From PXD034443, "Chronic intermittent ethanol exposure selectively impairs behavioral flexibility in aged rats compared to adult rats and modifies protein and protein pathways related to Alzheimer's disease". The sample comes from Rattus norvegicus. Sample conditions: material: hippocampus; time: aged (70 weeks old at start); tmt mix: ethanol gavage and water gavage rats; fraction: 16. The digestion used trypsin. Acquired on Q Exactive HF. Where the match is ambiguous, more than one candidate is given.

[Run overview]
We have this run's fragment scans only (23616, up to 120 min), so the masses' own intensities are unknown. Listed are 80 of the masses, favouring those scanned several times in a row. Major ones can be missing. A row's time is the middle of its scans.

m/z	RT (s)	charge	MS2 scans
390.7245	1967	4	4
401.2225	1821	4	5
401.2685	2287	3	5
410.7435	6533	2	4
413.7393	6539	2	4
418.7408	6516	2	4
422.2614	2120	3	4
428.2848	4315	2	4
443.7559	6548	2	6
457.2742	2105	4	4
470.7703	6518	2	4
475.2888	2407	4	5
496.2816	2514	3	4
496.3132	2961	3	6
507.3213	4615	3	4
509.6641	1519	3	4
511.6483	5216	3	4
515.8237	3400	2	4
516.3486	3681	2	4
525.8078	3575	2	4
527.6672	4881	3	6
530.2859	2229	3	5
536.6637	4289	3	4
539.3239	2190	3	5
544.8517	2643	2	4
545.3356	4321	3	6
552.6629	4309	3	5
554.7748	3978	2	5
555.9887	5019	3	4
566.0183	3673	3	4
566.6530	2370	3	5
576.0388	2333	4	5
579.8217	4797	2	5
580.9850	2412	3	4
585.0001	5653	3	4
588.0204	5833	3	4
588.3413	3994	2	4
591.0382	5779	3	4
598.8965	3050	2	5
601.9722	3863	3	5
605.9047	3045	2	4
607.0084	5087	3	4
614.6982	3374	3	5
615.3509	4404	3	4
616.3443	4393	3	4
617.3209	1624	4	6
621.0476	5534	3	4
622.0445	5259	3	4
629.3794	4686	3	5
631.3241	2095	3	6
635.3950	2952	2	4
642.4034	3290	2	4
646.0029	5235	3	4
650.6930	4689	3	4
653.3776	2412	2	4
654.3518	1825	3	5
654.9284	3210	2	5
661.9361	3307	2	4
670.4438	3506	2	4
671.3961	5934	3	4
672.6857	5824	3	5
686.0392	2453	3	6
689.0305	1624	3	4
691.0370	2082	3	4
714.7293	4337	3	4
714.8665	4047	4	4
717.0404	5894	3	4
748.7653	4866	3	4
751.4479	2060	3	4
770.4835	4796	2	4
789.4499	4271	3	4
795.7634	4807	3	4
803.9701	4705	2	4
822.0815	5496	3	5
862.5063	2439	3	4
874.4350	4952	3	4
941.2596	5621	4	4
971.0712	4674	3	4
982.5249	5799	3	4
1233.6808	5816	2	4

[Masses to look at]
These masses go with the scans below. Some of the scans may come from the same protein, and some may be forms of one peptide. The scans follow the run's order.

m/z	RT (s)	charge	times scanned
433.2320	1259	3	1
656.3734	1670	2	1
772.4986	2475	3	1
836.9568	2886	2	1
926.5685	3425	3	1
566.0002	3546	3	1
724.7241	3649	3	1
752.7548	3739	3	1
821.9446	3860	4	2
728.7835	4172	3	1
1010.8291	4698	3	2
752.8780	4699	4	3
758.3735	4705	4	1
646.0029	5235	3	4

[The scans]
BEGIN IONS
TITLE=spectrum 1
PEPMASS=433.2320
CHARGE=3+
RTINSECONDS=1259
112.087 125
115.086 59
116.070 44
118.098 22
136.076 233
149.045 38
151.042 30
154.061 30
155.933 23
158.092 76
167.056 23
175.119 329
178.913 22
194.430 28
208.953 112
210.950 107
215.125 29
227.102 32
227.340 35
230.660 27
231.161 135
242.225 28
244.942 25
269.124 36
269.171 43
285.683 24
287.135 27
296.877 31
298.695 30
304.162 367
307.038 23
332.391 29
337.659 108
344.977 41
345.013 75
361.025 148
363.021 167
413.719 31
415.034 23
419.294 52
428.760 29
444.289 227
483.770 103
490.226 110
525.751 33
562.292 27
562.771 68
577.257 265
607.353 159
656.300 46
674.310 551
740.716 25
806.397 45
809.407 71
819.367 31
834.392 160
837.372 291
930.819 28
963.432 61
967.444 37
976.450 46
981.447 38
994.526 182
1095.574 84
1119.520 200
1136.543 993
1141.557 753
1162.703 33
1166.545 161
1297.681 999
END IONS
Annotation:
| m/z | ion |
|---|---|
| 175.12 | y1 |
| 304.16 | y2 |
| 490.23 | y4 |
| 577.26 | y5 |
| 674.31 | y6 |
| 337.66 | y6^2+ |
| 837.37 | y7 |
| 231.16 | b1^2+ |
| 994.53 | b6 |
| 562.29 | b7^2+ |
| 158.09 | y1-17 |
| 287.14 | y2-17 |
| 656.30 | y6-18 |
| 819.37 | y7-18 |
| 607.35 | b2-17 |
| 1297.68 | prec |
| 112.09 | R-17 immonium |
| 136.08 | Y immonium |
Likeliest peptide: [+304.2071]-RYPSGEER [secure, 99%]
Source protein: NADH dehydrogenase [ubiquinone] iron-sulfur protein 8, mitochondrial (Ndufs8, A0A8I6AL00)

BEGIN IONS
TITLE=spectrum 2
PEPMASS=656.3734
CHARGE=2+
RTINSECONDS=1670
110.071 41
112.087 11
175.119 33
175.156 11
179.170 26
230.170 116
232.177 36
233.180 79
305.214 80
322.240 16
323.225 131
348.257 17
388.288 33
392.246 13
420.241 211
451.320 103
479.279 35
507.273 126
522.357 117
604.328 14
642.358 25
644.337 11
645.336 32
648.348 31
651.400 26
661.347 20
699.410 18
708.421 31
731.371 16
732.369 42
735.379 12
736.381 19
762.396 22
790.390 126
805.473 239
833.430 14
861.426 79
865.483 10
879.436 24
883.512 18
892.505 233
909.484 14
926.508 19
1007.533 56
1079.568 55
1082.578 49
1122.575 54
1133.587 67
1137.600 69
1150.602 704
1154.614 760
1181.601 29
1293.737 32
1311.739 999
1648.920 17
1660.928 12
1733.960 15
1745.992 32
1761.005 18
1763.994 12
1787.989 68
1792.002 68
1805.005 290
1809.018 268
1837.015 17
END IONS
Annotation:
| m/z | ion |
|---|---|
| 451.32 | y1 |
| 522.36 | y2 |
| 651.40 | y3 |
| 708.42 | y4 |
| 805.47 | y5 |
| 892.51 | y6 |
| 420.24 | b1 |
| 507.27 | b2 |
| 604.33 | b3 |
| 661.35 | b4 |
| 790.39 | b5 |
| 861.43 | b6 |
| 392.25 | a1 |
| 479.28 | a2 |
| 762.40 | a5 |
| 833.43 | a6 |
| 1311.74 | prec |
| 305.21 | whole tag |
Likeliest peptide: [+304.2071]-DSPGEAK[+304.2071] [secure, 99%]
Source protein: Neurofilament heavy polypeptide (Nefh, P16884)

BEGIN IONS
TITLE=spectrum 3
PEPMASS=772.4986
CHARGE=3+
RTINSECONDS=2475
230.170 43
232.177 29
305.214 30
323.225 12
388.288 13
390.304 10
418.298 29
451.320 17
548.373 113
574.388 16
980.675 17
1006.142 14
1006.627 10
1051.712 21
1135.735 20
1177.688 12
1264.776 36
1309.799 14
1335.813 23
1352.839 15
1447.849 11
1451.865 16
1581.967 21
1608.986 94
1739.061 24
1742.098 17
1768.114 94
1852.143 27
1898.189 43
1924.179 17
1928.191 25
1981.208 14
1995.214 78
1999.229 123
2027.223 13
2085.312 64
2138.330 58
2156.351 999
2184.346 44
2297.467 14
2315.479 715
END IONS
Annotation:
| m/z | ion |
|---|---|
| 451.32 | y1 |
| 548.37 | y2 |
| 980.68 | y3 |
| 1051.71 | y4 |
| 1309.80 | y6 |
| 1742.10 | y7 |
| 1898.19 | y9 |
| 418.30 | b1 |
| 574.39 | b3 |
| 1135.74 | b5 |
| 1264.78 | b6 |
| 1335.81 | b7 |
| 1768.11 | b8 |
| 390.30 | a1 |
| 2315.48 | prec |
| 305.21 | whole tag |
Likeliest peptide: [+304.2071]-LGVK[+304.2071]EEAK[+304.2071]PK[+304.2071] [secure, 99%]
Source protein: Neurofilament heavy polypeptide (Nefh, P16884)

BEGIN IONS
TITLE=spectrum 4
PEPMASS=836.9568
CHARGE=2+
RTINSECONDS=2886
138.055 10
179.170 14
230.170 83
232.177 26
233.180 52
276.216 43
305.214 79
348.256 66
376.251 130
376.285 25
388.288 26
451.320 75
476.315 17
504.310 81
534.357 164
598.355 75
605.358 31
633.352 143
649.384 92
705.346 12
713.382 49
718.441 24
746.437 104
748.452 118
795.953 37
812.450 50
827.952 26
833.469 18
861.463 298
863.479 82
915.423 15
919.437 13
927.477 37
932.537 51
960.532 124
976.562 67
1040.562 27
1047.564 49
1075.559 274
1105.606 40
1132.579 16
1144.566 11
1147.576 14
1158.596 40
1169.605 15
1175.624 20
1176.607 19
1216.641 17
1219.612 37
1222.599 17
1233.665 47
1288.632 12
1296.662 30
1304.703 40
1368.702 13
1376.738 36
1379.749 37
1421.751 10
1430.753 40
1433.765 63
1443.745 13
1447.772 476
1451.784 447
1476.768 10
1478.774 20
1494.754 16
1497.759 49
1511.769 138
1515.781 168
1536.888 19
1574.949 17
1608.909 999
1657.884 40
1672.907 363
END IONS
Annotation:
| m/z | ion |
|---|---|
| 451.32 | y1 |
| 598.36 | y2 |
| 713.38 | y3 |
| 812.45 | y4 |
| 927.48 | y5 |
| 1040.56 | y6 |
| 1169.61 | y7 |
| 376.25 | b1 |
| 504.31 | b2 |
| 633.35 | b3 |
| 746.44 | b4 |
| 861.46 | b5 |
| 960.53 | b6 |
| 1075.56 | b7 |
| 1222.60 | b8 |
| 534.36 | y2-64 |
| 649.38 | y3-64 |
| 748.45 | y4-64 |
| 863.48 | y5-64 |
| 976.56 | y6-64 |
| 1105.61 | y7-64 |
| 1233.67 | y8-64 |
| 1158.60 | b8-64 |
| 348.26 | a1 |
| 476.32 | a2 |
| 605.36 | a3 |
| 718.44 | a4 |
| 833.47 | a5 |
| 932.54 | a6 |
| 1047.56 | a7 |
| 827.95 | prec-18^2+ |
| 1672.91 | prec |
| 305.21 | whole tag |
Likeliest peptide: [+304.2071]-AQELDVDM[+15.9949]K[+304.2071] [secure, 99%]
Source protein: NADH dehydrogenase [ubiquinone] iron-sulfur protein 8, mitochondrial (Ndufs8, A0A8I6AL00)

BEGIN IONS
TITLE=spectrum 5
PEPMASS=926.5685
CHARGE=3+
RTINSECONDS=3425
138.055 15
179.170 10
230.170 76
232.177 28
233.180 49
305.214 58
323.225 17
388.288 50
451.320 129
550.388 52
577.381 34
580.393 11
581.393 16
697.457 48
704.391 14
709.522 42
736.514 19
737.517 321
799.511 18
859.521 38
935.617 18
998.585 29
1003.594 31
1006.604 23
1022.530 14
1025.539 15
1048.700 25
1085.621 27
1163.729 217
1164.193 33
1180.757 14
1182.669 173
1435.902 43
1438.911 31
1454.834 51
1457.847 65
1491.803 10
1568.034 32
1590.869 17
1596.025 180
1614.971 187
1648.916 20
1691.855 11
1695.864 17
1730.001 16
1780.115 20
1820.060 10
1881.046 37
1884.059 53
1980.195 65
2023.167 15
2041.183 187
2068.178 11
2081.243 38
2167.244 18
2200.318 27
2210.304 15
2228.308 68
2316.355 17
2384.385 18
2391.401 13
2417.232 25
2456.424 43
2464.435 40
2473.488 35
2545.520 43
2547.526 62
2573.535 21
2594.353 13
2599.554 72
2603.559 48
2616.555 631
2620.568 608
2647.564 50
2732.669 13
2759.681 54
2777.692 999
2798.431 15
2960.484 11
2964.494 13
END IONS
Annotation:
| m/z | ion |
|---|---|
| 451.32 | y1 |
| 550.39 | y2 |
| 697.46 | y3 |
| 998.59 | y6 |
| 1085.62 | y7 |
| 1182.67 | y8 |
| 1614.97 | y9 |
| 1730.00 | y10 |
| 2041.18 | y13 |
| 737.52 | b1 |
| 935.62 | b3 |
| 1048.70 | b4 |
| 1163.73 | b5 |
| 1596.03 | b6 |
| 1780.12 | b8 |
| 1980.20 | b10 |
| 2081.24 | b11 |
| 2228.31 | b12 |
| 1164.19 | b13^2+ |
| 2023.17 | y13-18 |
| 2210.30 | b12-18 |
| 709.52 | a1 |
| 1568.03 | a6 |
| 2200.32 | a12 |
| 2777.69 | prec |
| 859.52 | internal PTLDK[+304.2071] |
| 305.21 | whole tag |
Likeliest peptide: [+304.2071]-K[+304.2071]PTLDK[+304.2071]PSAETFVK[+304.2071] [secure, 99%]
Source protein: Very-long-chain 3-oxoacyl-CoA reductase (Hsd17b12, Q6P7R8)

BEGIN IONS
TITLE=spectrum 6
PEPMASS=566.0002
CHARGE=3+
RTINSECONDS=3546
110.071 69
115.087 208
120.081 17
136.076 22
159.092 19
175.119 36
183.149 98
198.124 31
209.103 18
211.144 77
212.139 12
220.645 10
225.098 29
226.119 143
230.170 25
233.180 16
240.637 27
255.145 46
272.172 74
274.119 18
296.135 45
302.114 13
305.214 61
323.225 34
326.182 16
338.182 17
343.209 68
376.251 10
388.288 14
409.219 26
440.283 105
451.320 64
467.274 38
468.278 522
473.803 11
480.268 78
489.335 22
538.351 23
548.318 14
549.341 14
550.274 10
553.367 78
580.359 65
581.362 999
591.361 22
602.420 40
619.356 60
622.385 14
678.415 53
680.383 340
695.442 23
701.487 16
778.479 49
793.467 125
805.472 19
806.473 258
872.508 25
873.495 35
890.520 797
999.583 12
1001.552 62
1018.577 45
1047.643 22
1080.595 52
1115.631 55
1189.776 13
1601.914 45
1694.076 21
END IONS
Annotation:
| m/z | ion |
|---|---|
| 175.12 | y1 |
| 272.17 | y2 |
| 343.21 | y3 |
| 480.27 | y4 |
| 240.64 | y4^2+ |
| 680.38 | y6 |
| 793.47 | y7 |
| 890.52 | y8 |
| 1018.58 | y9 |
| 1115.63 | y10 |
| 468.28 | b1 |
| 581.36 | b2 |
| 678.42 | b3 |
| 806.47 | b4 |
| 255.15 | y2-17 |
| 326.18 | y3-17 |
| 550.27 | y5-17 |
| 872.51 | y8-18 |
| 873.50 | y8-17 |
| 1001.55 | y9-17 |
| 999.58 | b6-17 |
| 440.28 | a1 |
| 553.37 | a2 |
| 778.48 | a4 |
| 183.15 | internal LP-28 |
| 198.12 | internal PQ-28 |
| 209.10 | internal HA |
| 211.14 | internal LP |
| 225.10 | internal SH |
| 226.12 | internal PQ |
| 296.14 | internal SHA |
| 338.18 | internal LSH |
| 409.22 | internal LSHA |
| 548.32 | internal PLLSH |
| 549.34 | internal PQPLL |
| 619.36 | internal PLLSHA |
| 110.07 | H immonium |
| 136.08 | Y immonium |
| 305.21 | whole tag |
Likeliest peptide: [+304.2071]-YLPQPLLSHAPR [secure, 99%]
Source protein: Cyclin-dependent kinase 18 (Cdk18, O35832)

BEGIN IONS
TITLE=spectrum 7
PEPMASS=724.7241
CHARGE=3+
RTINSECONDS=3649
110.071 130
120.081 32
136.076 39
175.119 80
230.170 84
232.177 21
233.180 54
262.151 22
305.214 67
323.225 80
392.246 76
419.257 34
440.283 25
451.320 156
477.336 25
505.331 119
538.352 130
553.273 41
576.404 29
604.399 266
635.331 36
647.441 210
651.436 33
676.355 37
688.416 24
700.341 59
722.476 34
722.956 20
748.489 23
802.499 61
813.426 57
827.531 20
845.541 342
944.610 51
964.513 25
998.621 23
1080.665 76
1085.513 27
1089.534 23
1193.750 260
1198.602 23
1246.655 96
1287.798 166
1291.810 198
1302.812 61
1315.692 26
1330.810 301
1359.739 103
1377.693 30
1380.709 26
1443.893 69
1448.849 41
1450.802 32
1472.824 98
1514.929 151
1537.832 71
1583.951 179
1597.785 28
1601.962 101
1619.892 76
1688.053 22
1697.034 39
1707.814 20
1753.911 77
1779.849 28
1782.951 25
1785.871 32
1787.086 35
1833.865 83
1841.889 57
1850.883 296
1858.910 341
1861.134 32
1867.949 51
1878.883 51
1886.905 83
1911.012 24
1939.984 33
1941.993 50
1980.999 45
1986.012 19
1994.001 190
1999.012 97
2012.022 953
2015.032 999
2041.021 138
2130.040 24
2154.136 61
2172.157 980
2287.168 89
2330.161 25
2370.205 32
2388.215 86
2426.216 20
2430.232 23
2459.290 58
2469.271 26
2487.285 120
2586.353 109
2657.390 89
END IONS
Annotation: no ion series assigned
Likeliest peptide: no peptide assigned

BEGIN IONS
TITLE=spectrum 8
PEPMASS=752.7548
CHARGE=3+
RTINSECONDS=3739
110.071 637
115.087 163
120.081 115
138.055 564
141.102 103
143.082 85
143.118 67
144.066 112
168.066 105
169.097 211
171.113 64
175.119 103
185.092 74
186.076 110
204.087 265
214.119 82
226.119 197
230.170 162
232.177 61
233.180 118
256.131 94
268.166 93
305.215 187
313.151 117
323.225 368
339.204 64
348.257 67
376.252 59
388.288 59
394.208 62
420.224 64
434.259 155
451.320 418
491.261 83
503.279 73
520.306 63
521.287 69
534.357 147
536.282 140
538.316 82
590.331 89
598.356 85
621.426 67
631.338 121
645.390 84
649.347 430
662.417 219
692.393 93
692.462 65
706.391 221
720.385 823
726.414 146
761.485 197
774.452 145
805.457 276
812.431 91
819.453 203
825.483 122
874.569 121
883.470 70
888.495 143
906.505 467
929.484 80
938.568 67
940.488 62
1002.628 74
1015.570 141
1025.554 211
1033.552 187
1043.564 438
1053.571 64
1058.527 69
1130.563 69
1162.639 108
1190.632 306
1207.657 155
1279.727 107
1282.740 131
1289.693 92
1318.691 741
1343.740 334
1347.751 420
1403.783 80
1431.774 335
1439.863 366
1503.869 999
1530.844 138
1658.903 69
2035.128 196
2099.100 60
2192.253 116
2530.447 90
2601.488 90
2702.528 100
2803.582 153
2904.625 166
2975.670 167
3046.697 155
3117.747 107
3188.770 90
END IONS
Annotation:
| m/z | ion |
|---|---|
| 451.32 | y1 |
| 598.36 | y2 |
| 726.41 | y3 |
| 825.48 | y4 |
| 938.57 | y5 |
| 536.28 | b2 |
| 706.39 | b4 |
| 805.46 | b5 |
| 906.51 | b6 |
| 1043.56 | b7 |
| 1190.63 | b8 |
| 1318.69 | b9 |
| 1431.77 | b10 |
| 1530.84 | b11 |
| 1658.90 | b12 |
| 534.36 | y2-64 |
| 662.42 | y3-64 |
| 761.49 | y4-64 |
| 874.57 | y5-64 |
| 1002.63 | y6-64 |
| 888.50 | b6-18 |
| 1025.55 | b7-18 |
| 1015.57 | a7 |
| 1162.64 | a8 |
| 1403.78 | a10 |
| 110.07 | H immonium |
| 120.08 | F immonium |
| 305.22 | whole tag |
Likeliest peptide: [+304.2071]-C[+57.0215]AIGVTHFQLVQM[+15.9949]K[+304.2071] [secure, 98%]
Source protein: Golgi apparatus protein 1 (Glg1, Q62638)

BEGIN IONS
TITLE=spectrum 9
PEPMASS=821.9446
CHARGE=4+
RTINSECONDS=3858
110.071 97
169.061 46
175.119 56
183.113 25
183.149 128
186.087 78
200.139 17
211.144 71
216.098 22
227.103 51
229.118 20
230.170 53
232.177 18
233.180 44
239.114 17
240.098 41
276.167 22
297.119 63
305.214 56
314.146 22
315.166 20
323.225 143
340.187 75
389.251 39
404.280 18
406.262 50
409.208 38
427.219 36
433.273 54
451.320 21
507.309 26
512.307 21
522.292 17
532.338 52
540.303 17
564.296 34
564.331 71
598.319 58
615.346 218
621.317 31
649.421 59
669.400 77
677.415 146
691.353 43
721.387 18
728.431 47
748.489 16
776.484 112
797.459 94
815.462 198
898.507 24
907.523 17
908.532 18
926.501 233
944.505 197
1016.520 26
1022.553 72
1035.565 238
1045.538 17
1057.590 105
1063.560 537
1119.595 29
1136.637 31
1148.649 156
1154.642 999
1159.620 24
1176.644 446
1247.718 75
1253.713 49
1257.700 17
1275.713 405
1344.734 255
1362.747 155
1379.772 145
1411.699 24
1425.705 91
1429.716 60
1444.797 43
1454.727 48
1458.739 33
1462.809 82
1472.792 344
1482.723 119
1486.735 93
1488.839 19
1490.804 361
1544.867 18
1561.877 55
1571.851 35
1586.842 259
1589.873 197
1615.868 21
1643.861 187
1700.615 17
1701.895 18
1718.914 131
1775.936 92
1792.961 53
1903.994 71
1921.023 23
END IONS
Annotation:
| m/z | ion |
|---|---|
| 175.12 | y1 |
| 276.17 | y2 |
| 389.25 | y3 |
| 615.35 | y5 |
| 728.43 | y6 |
| 815.46 | y7 |
| 944.51 | y8 |
| 1057.59 | y9 |
| 1154.64 | y10 |
| 1253.71 | y11 |
| 433.27 | b1 |
| 532.34 | b2 |
| 669.40 | b3 |
| 797.46 | b4 |
| 926.50 | b5 |
| 1063.56 | b6 |
| 1176.64 | b7 |
| 1275.71 | b8 |
| 1362.75 | b9 |
| 1490.80 | b10 |
| 1589.87 | b11 |
| 1718.91 | b12 |
| 1775.94 | b13 |
| 1903.99 | b14 |
| 598.32 | y5-17 |
| 1136.64 | y10-18 |
| 1159.62 | b7-17 |
| 1257.70 | b8-18 |
| 1344.73 | b9-18 |
| 1472.79 | b10-18 |
| 1571.85 | b11-18 |
| 1701.90 | b12-17 |
| 898.51 | a5 |
| 1035.57 | a6 |
| 1148.65 | a7 |
| 1247.72 | a8 |
| 1462.81 | a10 |
| 1561.88 | a11 |
| 183.15 | internal PL-28 |
| 186.09 | internal GQ |
| 211.14 | internal PL |
| 216.10 | internal SQ |
| 227.10 | internal PE |
| 229.12 | internal VE |
| 314.15 | internal GQQ |
| 315.17 | internal VSQ |
| 340.19 | internal PLE |
| 427.22 | internal PLES |
| 540.30 | internal PLESL |
| 110.07 | H immonium |
| 305.21 | whole tag |
Likeliest peptide: [+304.2071]-QVHQEHLVSQVEGQQVPLESLPEITR [secure, 99%]
Source protein: EKC/KEOPS complex subunit Tprkb (Tprkb, Q5PQR8)

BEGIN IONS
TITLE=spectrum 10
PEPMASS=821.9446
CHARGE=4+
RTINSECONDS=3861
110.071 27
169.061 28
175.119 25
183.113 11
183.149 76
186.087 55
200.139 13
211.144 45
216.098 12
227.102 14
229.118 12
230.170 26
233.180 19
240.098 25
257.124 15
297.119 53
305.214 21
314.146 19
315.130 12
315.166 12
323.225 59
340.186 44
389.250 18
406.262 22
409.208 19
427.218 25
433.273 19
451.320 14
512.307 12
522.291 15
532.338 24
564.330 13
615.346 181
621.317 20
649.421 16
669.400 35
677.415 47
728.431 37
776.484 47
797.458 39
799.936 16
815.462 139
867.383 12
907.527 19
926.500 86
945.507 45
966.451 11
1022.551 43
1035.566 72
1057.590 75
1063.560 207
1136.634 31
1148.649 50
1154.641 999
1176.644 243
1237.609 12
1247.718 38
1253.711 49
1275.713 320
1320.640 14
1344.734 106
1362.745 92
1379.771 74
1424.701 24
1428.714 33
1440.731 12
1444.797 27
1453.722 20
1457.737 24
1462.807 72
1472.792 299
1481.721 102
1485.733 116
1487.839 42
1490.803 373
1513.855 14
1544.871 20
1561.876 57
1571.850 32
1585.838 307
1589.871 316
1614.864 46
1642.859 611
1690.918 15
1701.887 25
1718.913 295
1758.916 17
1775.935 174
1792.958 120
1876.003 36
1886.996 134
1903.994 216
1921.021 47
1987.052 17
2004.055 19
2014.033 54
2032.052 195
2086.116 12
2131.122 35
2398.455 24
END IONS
Same precursor as scan 9 and at about the same time. Recurring here: scan 9's y1, y3, y5, y6, y7, y9, y10 and y11.
Annotation:
| m/z | ion |
|---|---|
| 175.12 | y1 |
| 389.25 | y3 |
| 615.35 | y5 |
| 728.43 | y6 |
| 815.46 | y7 |
| 1057.59 | y9 |
| 1154.64 | y10 |
| 1253.71 | y11 |
| 433.27 | b1 |
| 532.34 | b2 |
| 669.40 | b3 |
| 797.46 | b4 |
| 926.50 | b5 |
| 1063.56 | b6 |
| 1176.64 | b7 |
| 1275.71 | b8 |
| 1362.75 | b9 |
| 1490.80 | b10 |
| 1589.87 | b11 |
| 1718.91 | b12 |
| 1775.94 | b13 |
| 1903.99 | b14 |
| 2032.05 | b15 |
| 2131.12 | b16 |
| 1136.63 | y10-18 |
| 1344.73 | b9-18 |
| 1472.79 | b10-18 |
| 1571.85 | b11-18 |
| 1701.89 | b12-17 |
| 1758.92 | b13-17 |
| 2014.03 | b15-18 |
| 1035.57 | a6 |
| 1148.65 | a7 |
| 1247.72 | a8 |
| 1462.81 | a10 |
| 1561.88 | a11 |
| 1690.92 | a12 |
| 1876.00 | a14 |
| 2004.06 | a15 |
| 183.15 | internal PL-28 |
| 186.09 | internal GQ |
| 211.14 | internal PL |
| 216.10 | internal SQ |
| 227.10 | internal PE |
| 229.12 | internal VE |
| 257.12 | internal QQ |
| 297.12 | internal EGQ-18 |
| 314.15 | internal GQQ |
| 315.13 | internal EGQ |
| 315.17 | internal VSQ |
| 340.19 | internal PLE |
| 427.22 | internal PLES |
| 110.07 | H immonium |
| 305.21 | whole tag |
Likeliest peptide: [+304.2071]-QVHQEHLVSQVEGQQVPLESLPEITR [secure, 99%]
Source protein: EKC/KEOPS complex subunit Tprkb (Tprkb, Q5PQR8)

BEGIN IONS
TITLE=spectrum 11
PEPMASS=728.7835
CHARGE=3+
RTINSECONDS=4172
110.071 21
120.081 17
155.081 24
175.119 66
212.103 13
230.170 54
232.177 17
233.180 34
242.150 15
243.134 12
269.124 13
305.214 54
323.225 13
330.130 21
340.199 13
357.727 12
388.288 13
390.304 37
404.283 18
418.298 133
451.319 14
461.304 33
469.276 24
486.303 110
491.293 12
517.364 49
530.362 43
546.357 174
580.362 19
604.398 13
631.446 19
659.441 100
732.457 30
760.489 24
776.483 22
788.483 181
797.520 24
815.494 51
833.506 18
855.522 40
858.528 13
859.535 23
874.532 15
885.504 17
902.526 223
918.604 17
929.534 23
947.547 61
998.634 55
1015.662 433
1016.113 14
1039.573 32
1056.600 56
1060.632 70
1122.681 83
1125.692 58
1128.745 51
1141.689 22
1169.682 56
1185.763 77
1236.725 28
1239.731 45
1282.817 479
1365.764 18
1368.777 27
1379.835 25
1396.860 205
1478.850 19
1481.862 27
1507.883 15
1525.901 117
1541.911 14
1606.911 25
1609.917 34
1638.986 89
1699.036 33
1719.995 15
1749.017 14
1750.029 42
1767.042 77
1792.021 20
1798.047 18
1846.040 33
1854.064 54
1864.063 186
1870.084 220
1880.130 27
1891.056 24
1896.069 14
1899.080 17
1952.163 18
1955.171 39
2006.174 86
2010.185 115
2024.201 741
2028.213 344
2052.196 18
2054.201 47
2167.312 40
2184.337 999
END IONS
Annotation:
| m/z | ion |
|---|---|
| 175.12 | y1 |
| 486.30 | y4 |
| 918.60 | y5 |
| 1015.66 | y6 |
| 1128.75 | y7 |
| 1185.76 | y8 |
| 1282.82 | y9 |
| 1396.86 | y10 |
| 1525.90 | y11 |
| 1638.99 | y12 |
| 1767.04 | y13 |
| 418.30 | b1 |
| 546.36 | b2 |
| 659.44 | b3 |
| 788.48 | b4 |
| 902.53 | b5 |
| 1056.60 | b7 |
| 1169.68 | b8 |
| 1699.04 | b10 |
| 469.28 | y4-17 |
| 998.63 | y6-17 |
| 1379.84 | y10-17 |
| 1507.88 | y11-18 |
| 1750.03 | y13-17 |
| 885.50 | b5-17 |
| 1039.57 | b7-17 |
| 390.30 | a1 |
| 631.45 | a3 |
| 760.49 | a4 |
| 874.53 | a5 |
| 1141.69 | a8 |
| 2184.34 | prec |
| 155.08 | internal PG |
| 212.10 | internal NP |
| 242.15 | internal QL |
| 243.13 | internal LE |
| 269.12 | internal NPG |
| 530.36 | internal PK[+304.2071] |
| 797.52 | internal PGLPK[+304.2071] |
| 305.21 | whole tag |
Likeliest peptide: [+304.2071]-LQLENPGLPK[+304.2071]PLTR [secure, 99%]
Source protein: Cyclin-dependent kinase 18 (Cdk18, O35832)

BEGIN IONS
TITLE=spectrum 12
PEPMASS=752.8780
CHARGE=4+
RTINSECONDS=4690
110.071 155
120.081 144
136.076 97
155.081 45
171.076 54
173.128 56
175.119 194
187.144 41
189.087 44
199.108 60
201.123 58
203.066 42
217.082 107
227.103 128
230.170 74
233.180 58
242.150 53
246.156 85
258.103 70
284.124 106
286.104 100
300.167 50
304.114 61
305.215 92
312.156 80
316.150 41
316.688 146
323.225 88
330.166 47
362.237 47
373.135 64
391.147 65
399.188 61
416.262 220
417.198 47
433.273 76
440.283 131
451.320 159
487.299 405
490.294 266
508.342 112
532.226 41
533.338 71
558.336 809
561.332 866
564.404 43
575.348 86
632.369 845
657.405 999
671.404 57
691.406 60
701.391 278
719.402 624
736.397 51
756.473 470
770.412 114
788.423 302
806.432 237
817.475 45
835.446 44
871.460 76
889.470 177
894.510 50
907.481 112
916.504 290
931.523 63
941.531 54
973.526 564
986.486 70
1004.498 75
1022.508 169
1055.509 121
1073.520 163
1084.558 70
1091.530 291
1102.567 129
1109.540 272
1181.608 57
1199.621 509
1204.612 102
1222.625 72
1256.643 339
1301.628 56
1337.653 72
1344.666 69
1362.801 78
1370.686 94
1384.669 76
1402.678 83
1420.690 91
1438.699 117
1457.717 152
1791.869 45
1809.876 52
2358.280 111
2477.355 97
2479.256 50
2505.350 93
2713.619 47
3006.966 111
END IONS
Annotation:
| m/z | ion |
|---|---|
| 175.12 | y1 |
| 246.16 | y2 |
| 416.26 | y4 |
| 487.30 | y5 |
| 558.34 | y6 |
| 657.41 | y7 |
| 756.47 | y8 |
| 916.50 | y9 |
| 973.53 | y10 |
| 1102.57 | y11 |
| 1199.62 | y12 |
| 1256.64 | y13 |
| 1370.69 | y14 |
| 1457.72 | y15 |
| 362.24 | b1 |
| 433.27 | b2 |
| 490.29 | b3 |
| 561.33 | b4 |
| 632.37 | b5 |
| 719.40 | b6 |
| 806.43 | b7 |
| 907.48 | b8 |
| 1022.51 | b9 |
| 1109.54 | b10 |
| 1222.63 | b11 |
| 1337.65 | b12 |
| 1438.70 | b13 |
| 1809.88 | b17 |
| 300.17 | y3-17 |
| 1084.56 | y11-18 |
| 1181.61 | y12-18 |
| 701.39 | b6-18 |
| 788.42 | b7-18 |
| 889.47 | b8-18 |
| 1004.50 | b9-18 |
| 1091.53 | b10-18 |
| 1204.61 | b11-18 |
| 1420.69 | b13-18 |
| 1791.87 | b17-18 |
| 533.34 | a4 |
| 691.41 | a6 |
| 155.08 | internal GP |
| 171.08 | internal ST-18 |
| 173.13 | internal SL-28 |
| 189.09 | internal ST |
| 199.11 | internal PE-28 |
| 201.12 | internal SL |
| 203.07 | internal DS |
| 217.08 | internal TD |
| 227.10 | internal PE |
| 242.15 | internal VAA |
| 284.12 | internal GPE |
| 286.10 | internal STD-18 |
| 304.11 | internal STD |
| 312.16 | internal LDT-18 |
| 316.15 | internal DSL |
| 330.17 | internal LDT |
| 391.15 | internal SSTD |
| 417.20 | internal TDSL |
| 305.22 | whole tag |
Likeliest peptide: [+304.2071]-GAGAASSTDSLDTLSNGPEGC[+57.0215]VVAAVAAR [secure, 99%]
Source protein: a variant or close relative of Neurofilament heavy polypeptide (Nefh, P16884)

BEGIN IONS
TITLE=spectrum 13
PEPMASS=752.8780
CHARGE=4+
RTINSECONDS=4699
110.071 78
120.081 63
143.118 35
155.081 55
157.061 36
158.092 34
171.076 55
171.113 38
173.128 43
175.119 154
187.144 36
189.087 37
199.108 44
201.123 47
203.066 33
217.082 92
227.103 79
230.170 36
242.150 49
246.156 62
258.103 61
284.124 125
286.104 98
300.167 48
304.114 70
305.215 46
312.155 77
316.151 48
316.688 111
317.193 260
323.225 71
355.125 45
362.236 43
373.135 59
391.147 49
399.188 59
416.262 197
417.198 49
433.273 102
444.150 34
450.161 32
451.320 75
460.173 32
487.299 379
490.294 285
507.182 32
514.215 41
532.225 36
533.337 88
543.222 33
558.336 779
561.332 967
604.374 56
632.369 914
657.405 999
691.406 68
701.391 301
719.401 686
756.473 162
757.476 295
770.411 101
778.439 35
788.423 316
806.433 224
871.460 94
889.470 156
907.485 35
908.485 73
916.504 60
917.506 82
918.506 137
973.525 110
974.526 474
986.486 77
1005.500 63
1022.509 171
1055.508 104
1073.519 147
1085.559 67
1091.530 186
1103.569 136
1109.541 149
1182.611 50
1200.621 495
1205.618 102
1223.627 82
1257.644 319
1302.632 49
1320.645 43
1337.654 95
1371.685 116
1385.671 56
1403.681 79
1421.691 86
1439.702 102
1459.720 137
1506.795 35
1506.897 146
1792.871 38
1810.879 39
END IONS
Same precursor as scan 12 and at about the same time. Recurring here: that scan's y2, y4, y5, y6, y7, y8, y9 and y10.
Annotation:
| m/z | ion |
|---|---|
| 175.12 | y1 |
| 246.16 | y2 |
| 317.19 | y3 |
| 416.26 | y4 |
| 487.30 | y5 |
| 558.34 | y6 |
| 657.41 | y7 |
| 756.47 | y8 |
| 916.50 | y9 |
| 973.53 | y10 |
| 362.24 | b1 |
| 433.27 | b2 |
| 490.29 | b3 |
| 561.33 | b4 |
| 632.37 | b5 |
| 719.40 | b6 |
| 806.43 | b7 |
| 907.49 | b8 |
| 1022.51 | b9 |
| 1109.54 | b10 |
| 1337.65 | b12 |
| 158.09 | y1-17 |
| 300.17 | y3-17 |
| 1439.70 | y15-18 |
| 701.39 | b6-18 |
| 788.42 | b7-18 |
| 889.47 | b8-18 |
| 1091.53 | b10-18 |
| 533.34 | a4 |
| 604.37 | a5 |
| 691.41 | a6 |
| 778.44 | a7 |
| 143.12 | internal VA-28 |
| 155.08 | internal GP |
| 171.08 | internal ST-18 |
| 171.11 | internal VA |
| 173.13 | internal SL-28 |
| 189.09 | internal ST |
| 199.11 | internal PE-28 |
| 201.12 | internal SL |
| 203.07 | internal DS |
| 217.08 | internal TD |
| 227.10 | internal PE |
| 242.15 | internal VAA |
| 284.12 | internal GPE |
| 286.10 | internal STD-18 |
| 304.11 | internal STD |
| 316.15 | internal DSL |
| 391.15 | internal SSTD |
| 417.20 | internal TDSL |
| 543.22 | internal PEGC[+57.0215]V |
| 305.22 | whole tag |
Likeliest peptide: [+304.2071]-GAGAASSTDSLDTLSNGPEGC[+57.0215]VVAAVAAR [secure, 99%]
Source protein: a variant or close relative of Neurofilament heavy polypeptide (Nefh, P16884)

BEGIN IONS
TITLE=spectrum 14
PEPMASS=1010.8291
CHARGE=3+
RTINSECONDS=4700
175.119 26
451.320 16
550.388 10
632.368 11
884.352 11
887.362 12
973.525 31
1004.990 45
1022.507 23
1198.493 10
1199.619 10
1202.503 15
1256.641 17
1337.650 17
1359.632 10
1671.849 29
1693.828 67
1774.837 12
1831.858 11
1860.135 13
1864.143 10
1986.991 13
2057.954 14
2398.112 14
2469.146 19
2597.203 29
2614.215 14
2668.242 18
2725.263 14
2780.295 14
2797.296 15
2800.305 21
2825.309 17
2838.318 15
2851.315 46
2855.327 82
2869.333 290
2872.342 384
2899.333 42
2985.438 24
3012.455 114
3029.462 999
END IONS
Annotation:
| m/z | ion |
|---|---|
| 175.12 | y1 |
| 973.53 | y10 |
| 1199.62 | y12 |
| 1256.64 | y13 |
| 1671.85 | y17 |
| 1004.99 | y20^2+ |
| 632.37 | b5 |
| 1022.51 | b9 |
| 1359.63 | b12 |
| 1774.84 | b16 |
| 1831.86 | b17 |
| 2057.95 | b19 |
| 2597.20 | b25-18 |
Likeliest peptide: [+304.2071]-GAGAASSTDSLDTLSNGPEGC[+57.0215]VVAAVAAR with a sodium ion in place of a proton (+21.982 Da); the site is not settled [uncertain, 40%] or another sequence or form [uncertain, 60%]
Source protein: a variant or close relative of Neurofilament heavy polypeptide (Nefh, P16884), if the peptide is right

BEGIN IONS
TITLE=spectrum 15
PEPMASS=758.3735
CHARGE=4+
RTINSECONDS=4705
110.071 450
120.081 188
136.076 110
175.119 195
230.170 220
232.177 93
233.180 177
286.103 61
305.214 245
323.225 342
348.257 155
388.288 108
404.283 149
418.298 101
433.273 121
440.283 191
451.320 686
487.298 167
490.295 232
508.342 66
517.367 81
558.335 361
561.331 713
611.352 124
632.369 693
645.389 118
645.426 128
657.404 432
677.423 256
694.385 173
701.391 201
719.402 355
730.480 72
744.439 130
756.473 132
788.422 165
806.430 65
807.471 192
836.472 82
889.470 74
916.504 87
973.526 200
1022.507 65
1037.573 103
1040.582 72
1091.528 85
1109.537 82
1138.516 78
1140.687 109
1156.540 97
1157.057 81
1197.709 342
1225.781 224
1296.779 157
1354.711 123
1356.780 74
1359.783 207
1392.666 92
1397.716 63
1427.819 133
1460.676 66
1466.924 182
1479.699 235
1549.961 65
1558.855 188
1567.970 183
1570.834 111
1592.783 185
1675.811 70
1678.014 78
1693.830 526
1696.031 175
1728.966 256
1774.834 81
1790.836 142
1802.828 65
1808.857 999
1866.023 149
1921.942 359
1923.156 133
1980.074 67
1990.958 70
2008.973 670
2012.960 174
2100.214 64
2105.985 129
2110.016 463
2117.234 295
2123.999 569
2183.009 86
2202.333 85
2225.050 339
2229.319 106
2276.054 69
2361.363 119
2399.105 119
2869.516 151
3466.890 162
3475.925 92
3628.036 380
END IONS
Relative to scan 12, the neutral mass is about 21.98 Da heavier. Recurring here: that scan's b10, y1, y5, y6, y7, y8, y9 and y10. Moved by the same mass: scan 12's y14 to 1392.67, y15 to 1479.70.
Annotation:
| m/z | ion |
|---|---|
| 175.12 | y1 |
| 487.30 | y5 |
| 558.34 | y6 |
| 657.40 | y7 |
| 756.47 | y8 |
| 916.50 | y9 |
| 973.53 | y10 |
| 1392.67 | y14 |
| 1479.70 | y15 |
| 1592.78 | y16 |
| 1693.83 | y17 |
| 1808.86 | y18 |
| 1921.94 | y19 |
| 2008.97 | y20 |
| 2124.00 | y21 |
| 2225.05 | y22 |
| 1156.54 | y23^2+ |
| 2399.11 | y24 |
| 433.27 | b2 |
| 490.30 | b3 |
| 561.33 | b4 |
| 632.37 | b5 |
| 719.40 | b6 |
| 806.43 | b7 |
| 1022.51 | b9 |
| 1109.54 | b10 |
| 1675.81 | y17-18 |
| 1790.84 | y18-18 |
| 1990.96 | y20-18 |
| 2105.99 | y21-18 |
| 701.39 | b6-18 |
| 788.42 | b7-18 |
| 889.47 | b8-18 |
| 1091.53 | b10-18 |
| 305.21 | whole tag |
Likeliest peptide: [+304.2071]-GAGAASSTDSLDTLSNGPEGC[+57.0215]VVAAVAAR + a sodium ion in place of a proton (+21.982 Da) (site open) [probable, 90%]
Source protein: a variant or close relative of Neurofilament heavy polypeptide (Nefh, P16884)

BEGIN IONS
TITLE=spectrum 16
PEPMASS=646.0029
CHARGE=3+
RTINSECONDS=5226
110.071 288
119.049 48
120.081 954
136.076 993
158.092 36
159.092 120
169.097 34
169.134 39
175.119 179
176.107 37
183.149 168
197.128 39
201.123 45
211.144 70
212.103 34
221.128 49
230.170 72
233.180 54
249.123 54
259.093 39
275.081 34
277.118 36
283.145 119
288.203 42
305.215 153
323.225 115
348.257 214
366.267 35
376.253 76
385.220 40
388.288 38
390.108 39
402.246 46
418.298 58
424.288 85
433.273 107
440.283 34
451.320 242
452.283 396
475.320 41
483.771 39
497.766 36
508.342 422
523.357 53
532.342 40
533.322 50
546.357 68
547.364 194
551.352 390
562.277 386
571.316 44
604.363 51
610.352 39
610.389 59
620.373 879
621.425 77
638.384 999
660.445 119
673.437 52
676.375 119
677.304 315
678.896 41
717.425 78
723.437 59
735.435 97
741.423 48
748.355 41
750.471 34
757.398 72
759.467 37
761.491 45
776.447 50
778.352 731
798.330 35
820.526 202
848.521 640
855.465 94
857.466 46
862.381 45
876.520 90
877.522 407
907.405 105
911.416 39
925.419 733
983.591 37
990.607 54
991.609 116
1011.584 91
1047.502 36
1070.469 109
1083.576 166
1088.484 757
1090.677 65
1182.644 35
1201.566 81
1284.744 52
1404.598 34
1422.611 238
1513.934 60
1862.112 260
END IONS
Annotation:
| m/z | ion |
|---|---|
| 175.12 | y1 |
| 288.20 | y2 |
| 402.25 | y3 |
| 562.28 | y4 |
| 677.30 | y5 |
| 778.35 | y6 |
| 925.42 | y7 |
| 1088.48 | y8 |
| 1201.57 | y9 |
| 452.28 | b1 |
| 551.35 | b2 |
| 638.38 | b3 |
| 735.44 | b4 |
| 848.52 | b5 |
| 1011.58 | b6 |
| 158.09 | y1-17 |
| 385.22 | y3-17 |
| 907.41 | y7-18 |
| 1070.47 | y8-18 |
| 620.37 | b3-18 |
| 717.43 | b4-18 |
| 424.29 | a1 |
| 523.36 | a2 |
| 610.39 | a3 |
| 820.53 | a5 |
| 983.59 | a6 |
| 183.15 | internal PI-28 |
| 211.14 | internal PI |
| 221.13 | internal FT-28 |
| 249.12 | internal FT |
| 275.08 | internal C[+57.0215]N |
| 390.11 | internal DC[+57.0215]N |
| 120.08 | F immonium |
| 136.08 | Y immonium |
| 305.22 | whole tag |
Likeliest peptide: [+304.2071]-FVSPIYFTDC[+57.0215]NLR [secure, 99%]
Source protein: Alpha-mannosidase 2C1 (Man2c1, P21139)

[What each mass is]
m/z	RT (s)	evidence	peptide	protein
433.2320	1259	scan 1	[+304.2071]-RYPSGEER	Ndufs8
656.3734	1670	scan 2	[+304.2071]-DSPGEAK[+304.2071]	Nefh
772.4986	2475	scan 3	[+304.2071]-LGVK[+304.2071]EEAK[+304.2071]PK[+304.2071]	Nefh
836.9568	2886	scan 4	[+304.2071]-AQELDVDM[+15.9949]K[+304.2071]	Ndufs8
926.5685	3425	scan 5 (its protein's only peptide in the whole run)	[+304.2071]-K[+304.2071]PTLDK[+304.2071]PSAETFVK[+304.2071]	Hsd17b12 (rests on one peptide)
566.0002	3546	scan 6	[+304.2071]-YLPQPLLSHAPR	Cdk18
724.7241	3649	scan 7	no label	-
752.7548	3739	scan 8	[+304.2071]-C[+57.0215]AIGVTHFQLVQM[+15.9949]K[+304.2071]	Glg1
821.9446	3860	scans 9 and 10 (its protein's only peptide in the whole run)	[+304.2071]-QVHQEHLVSQVEGQQVPLESLPEITR	Tprkb (rests on one peptide)
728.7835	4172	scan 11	[+304.2071]-LQLENPGLPK[+304.2071]PLTR	Cdk18
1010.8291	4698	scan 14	[+304.2071]-GAGAASSTDSLDTLSNGPEGC[+57.0215]VVAAVAAR, carrying a sodium ion in place of a proton (+21.982 Da) at an undetermined site (only a guess)	a variant or close relative of Nefh, if the peptide is right
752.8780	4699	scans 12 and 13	[+304.2071]-GAGAASSTDSLDTLSNGPEGC[+57.0215]VVAAVAAR	a variant or close relative of Nefh
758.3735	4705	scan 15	[+304.2071]-GAGAASSTDSLDTLSNGPEGC[+57.0215]VVAAVAAR and a sodium ion in place of a proton (+21.982 Da), position not fixed by the fragments	a variant or close relative of Nefh
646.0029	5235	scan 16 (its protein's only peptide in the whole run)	[+304.2071]-FVSPIYFTDC[+57.0215]NLR	Man2c1 (rests on one peptide)

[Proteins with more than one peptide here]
- Scans 1 and 4: 2 peptides of NADH dehydrogenase [ubiquinone] iron-sulfur protein 8, mitochondrial (Ndufs8, A0A8I6AL00). These scans cover residues 70-78 and 132-139 of its 239 residues.
- Scans 2, 3, 12, 13 and 15: 3 peptides of Neurofilament heavy polypeptide (Nefh, P16884) or of its close relatives. Scan 14 may belong here too.
- Scans 6 and 11: 2 peptides of Cyclin-dependent kinase 18 (Cdk18, O35832). These scans cover residues 90-103 and 359-370 of its 451 residues.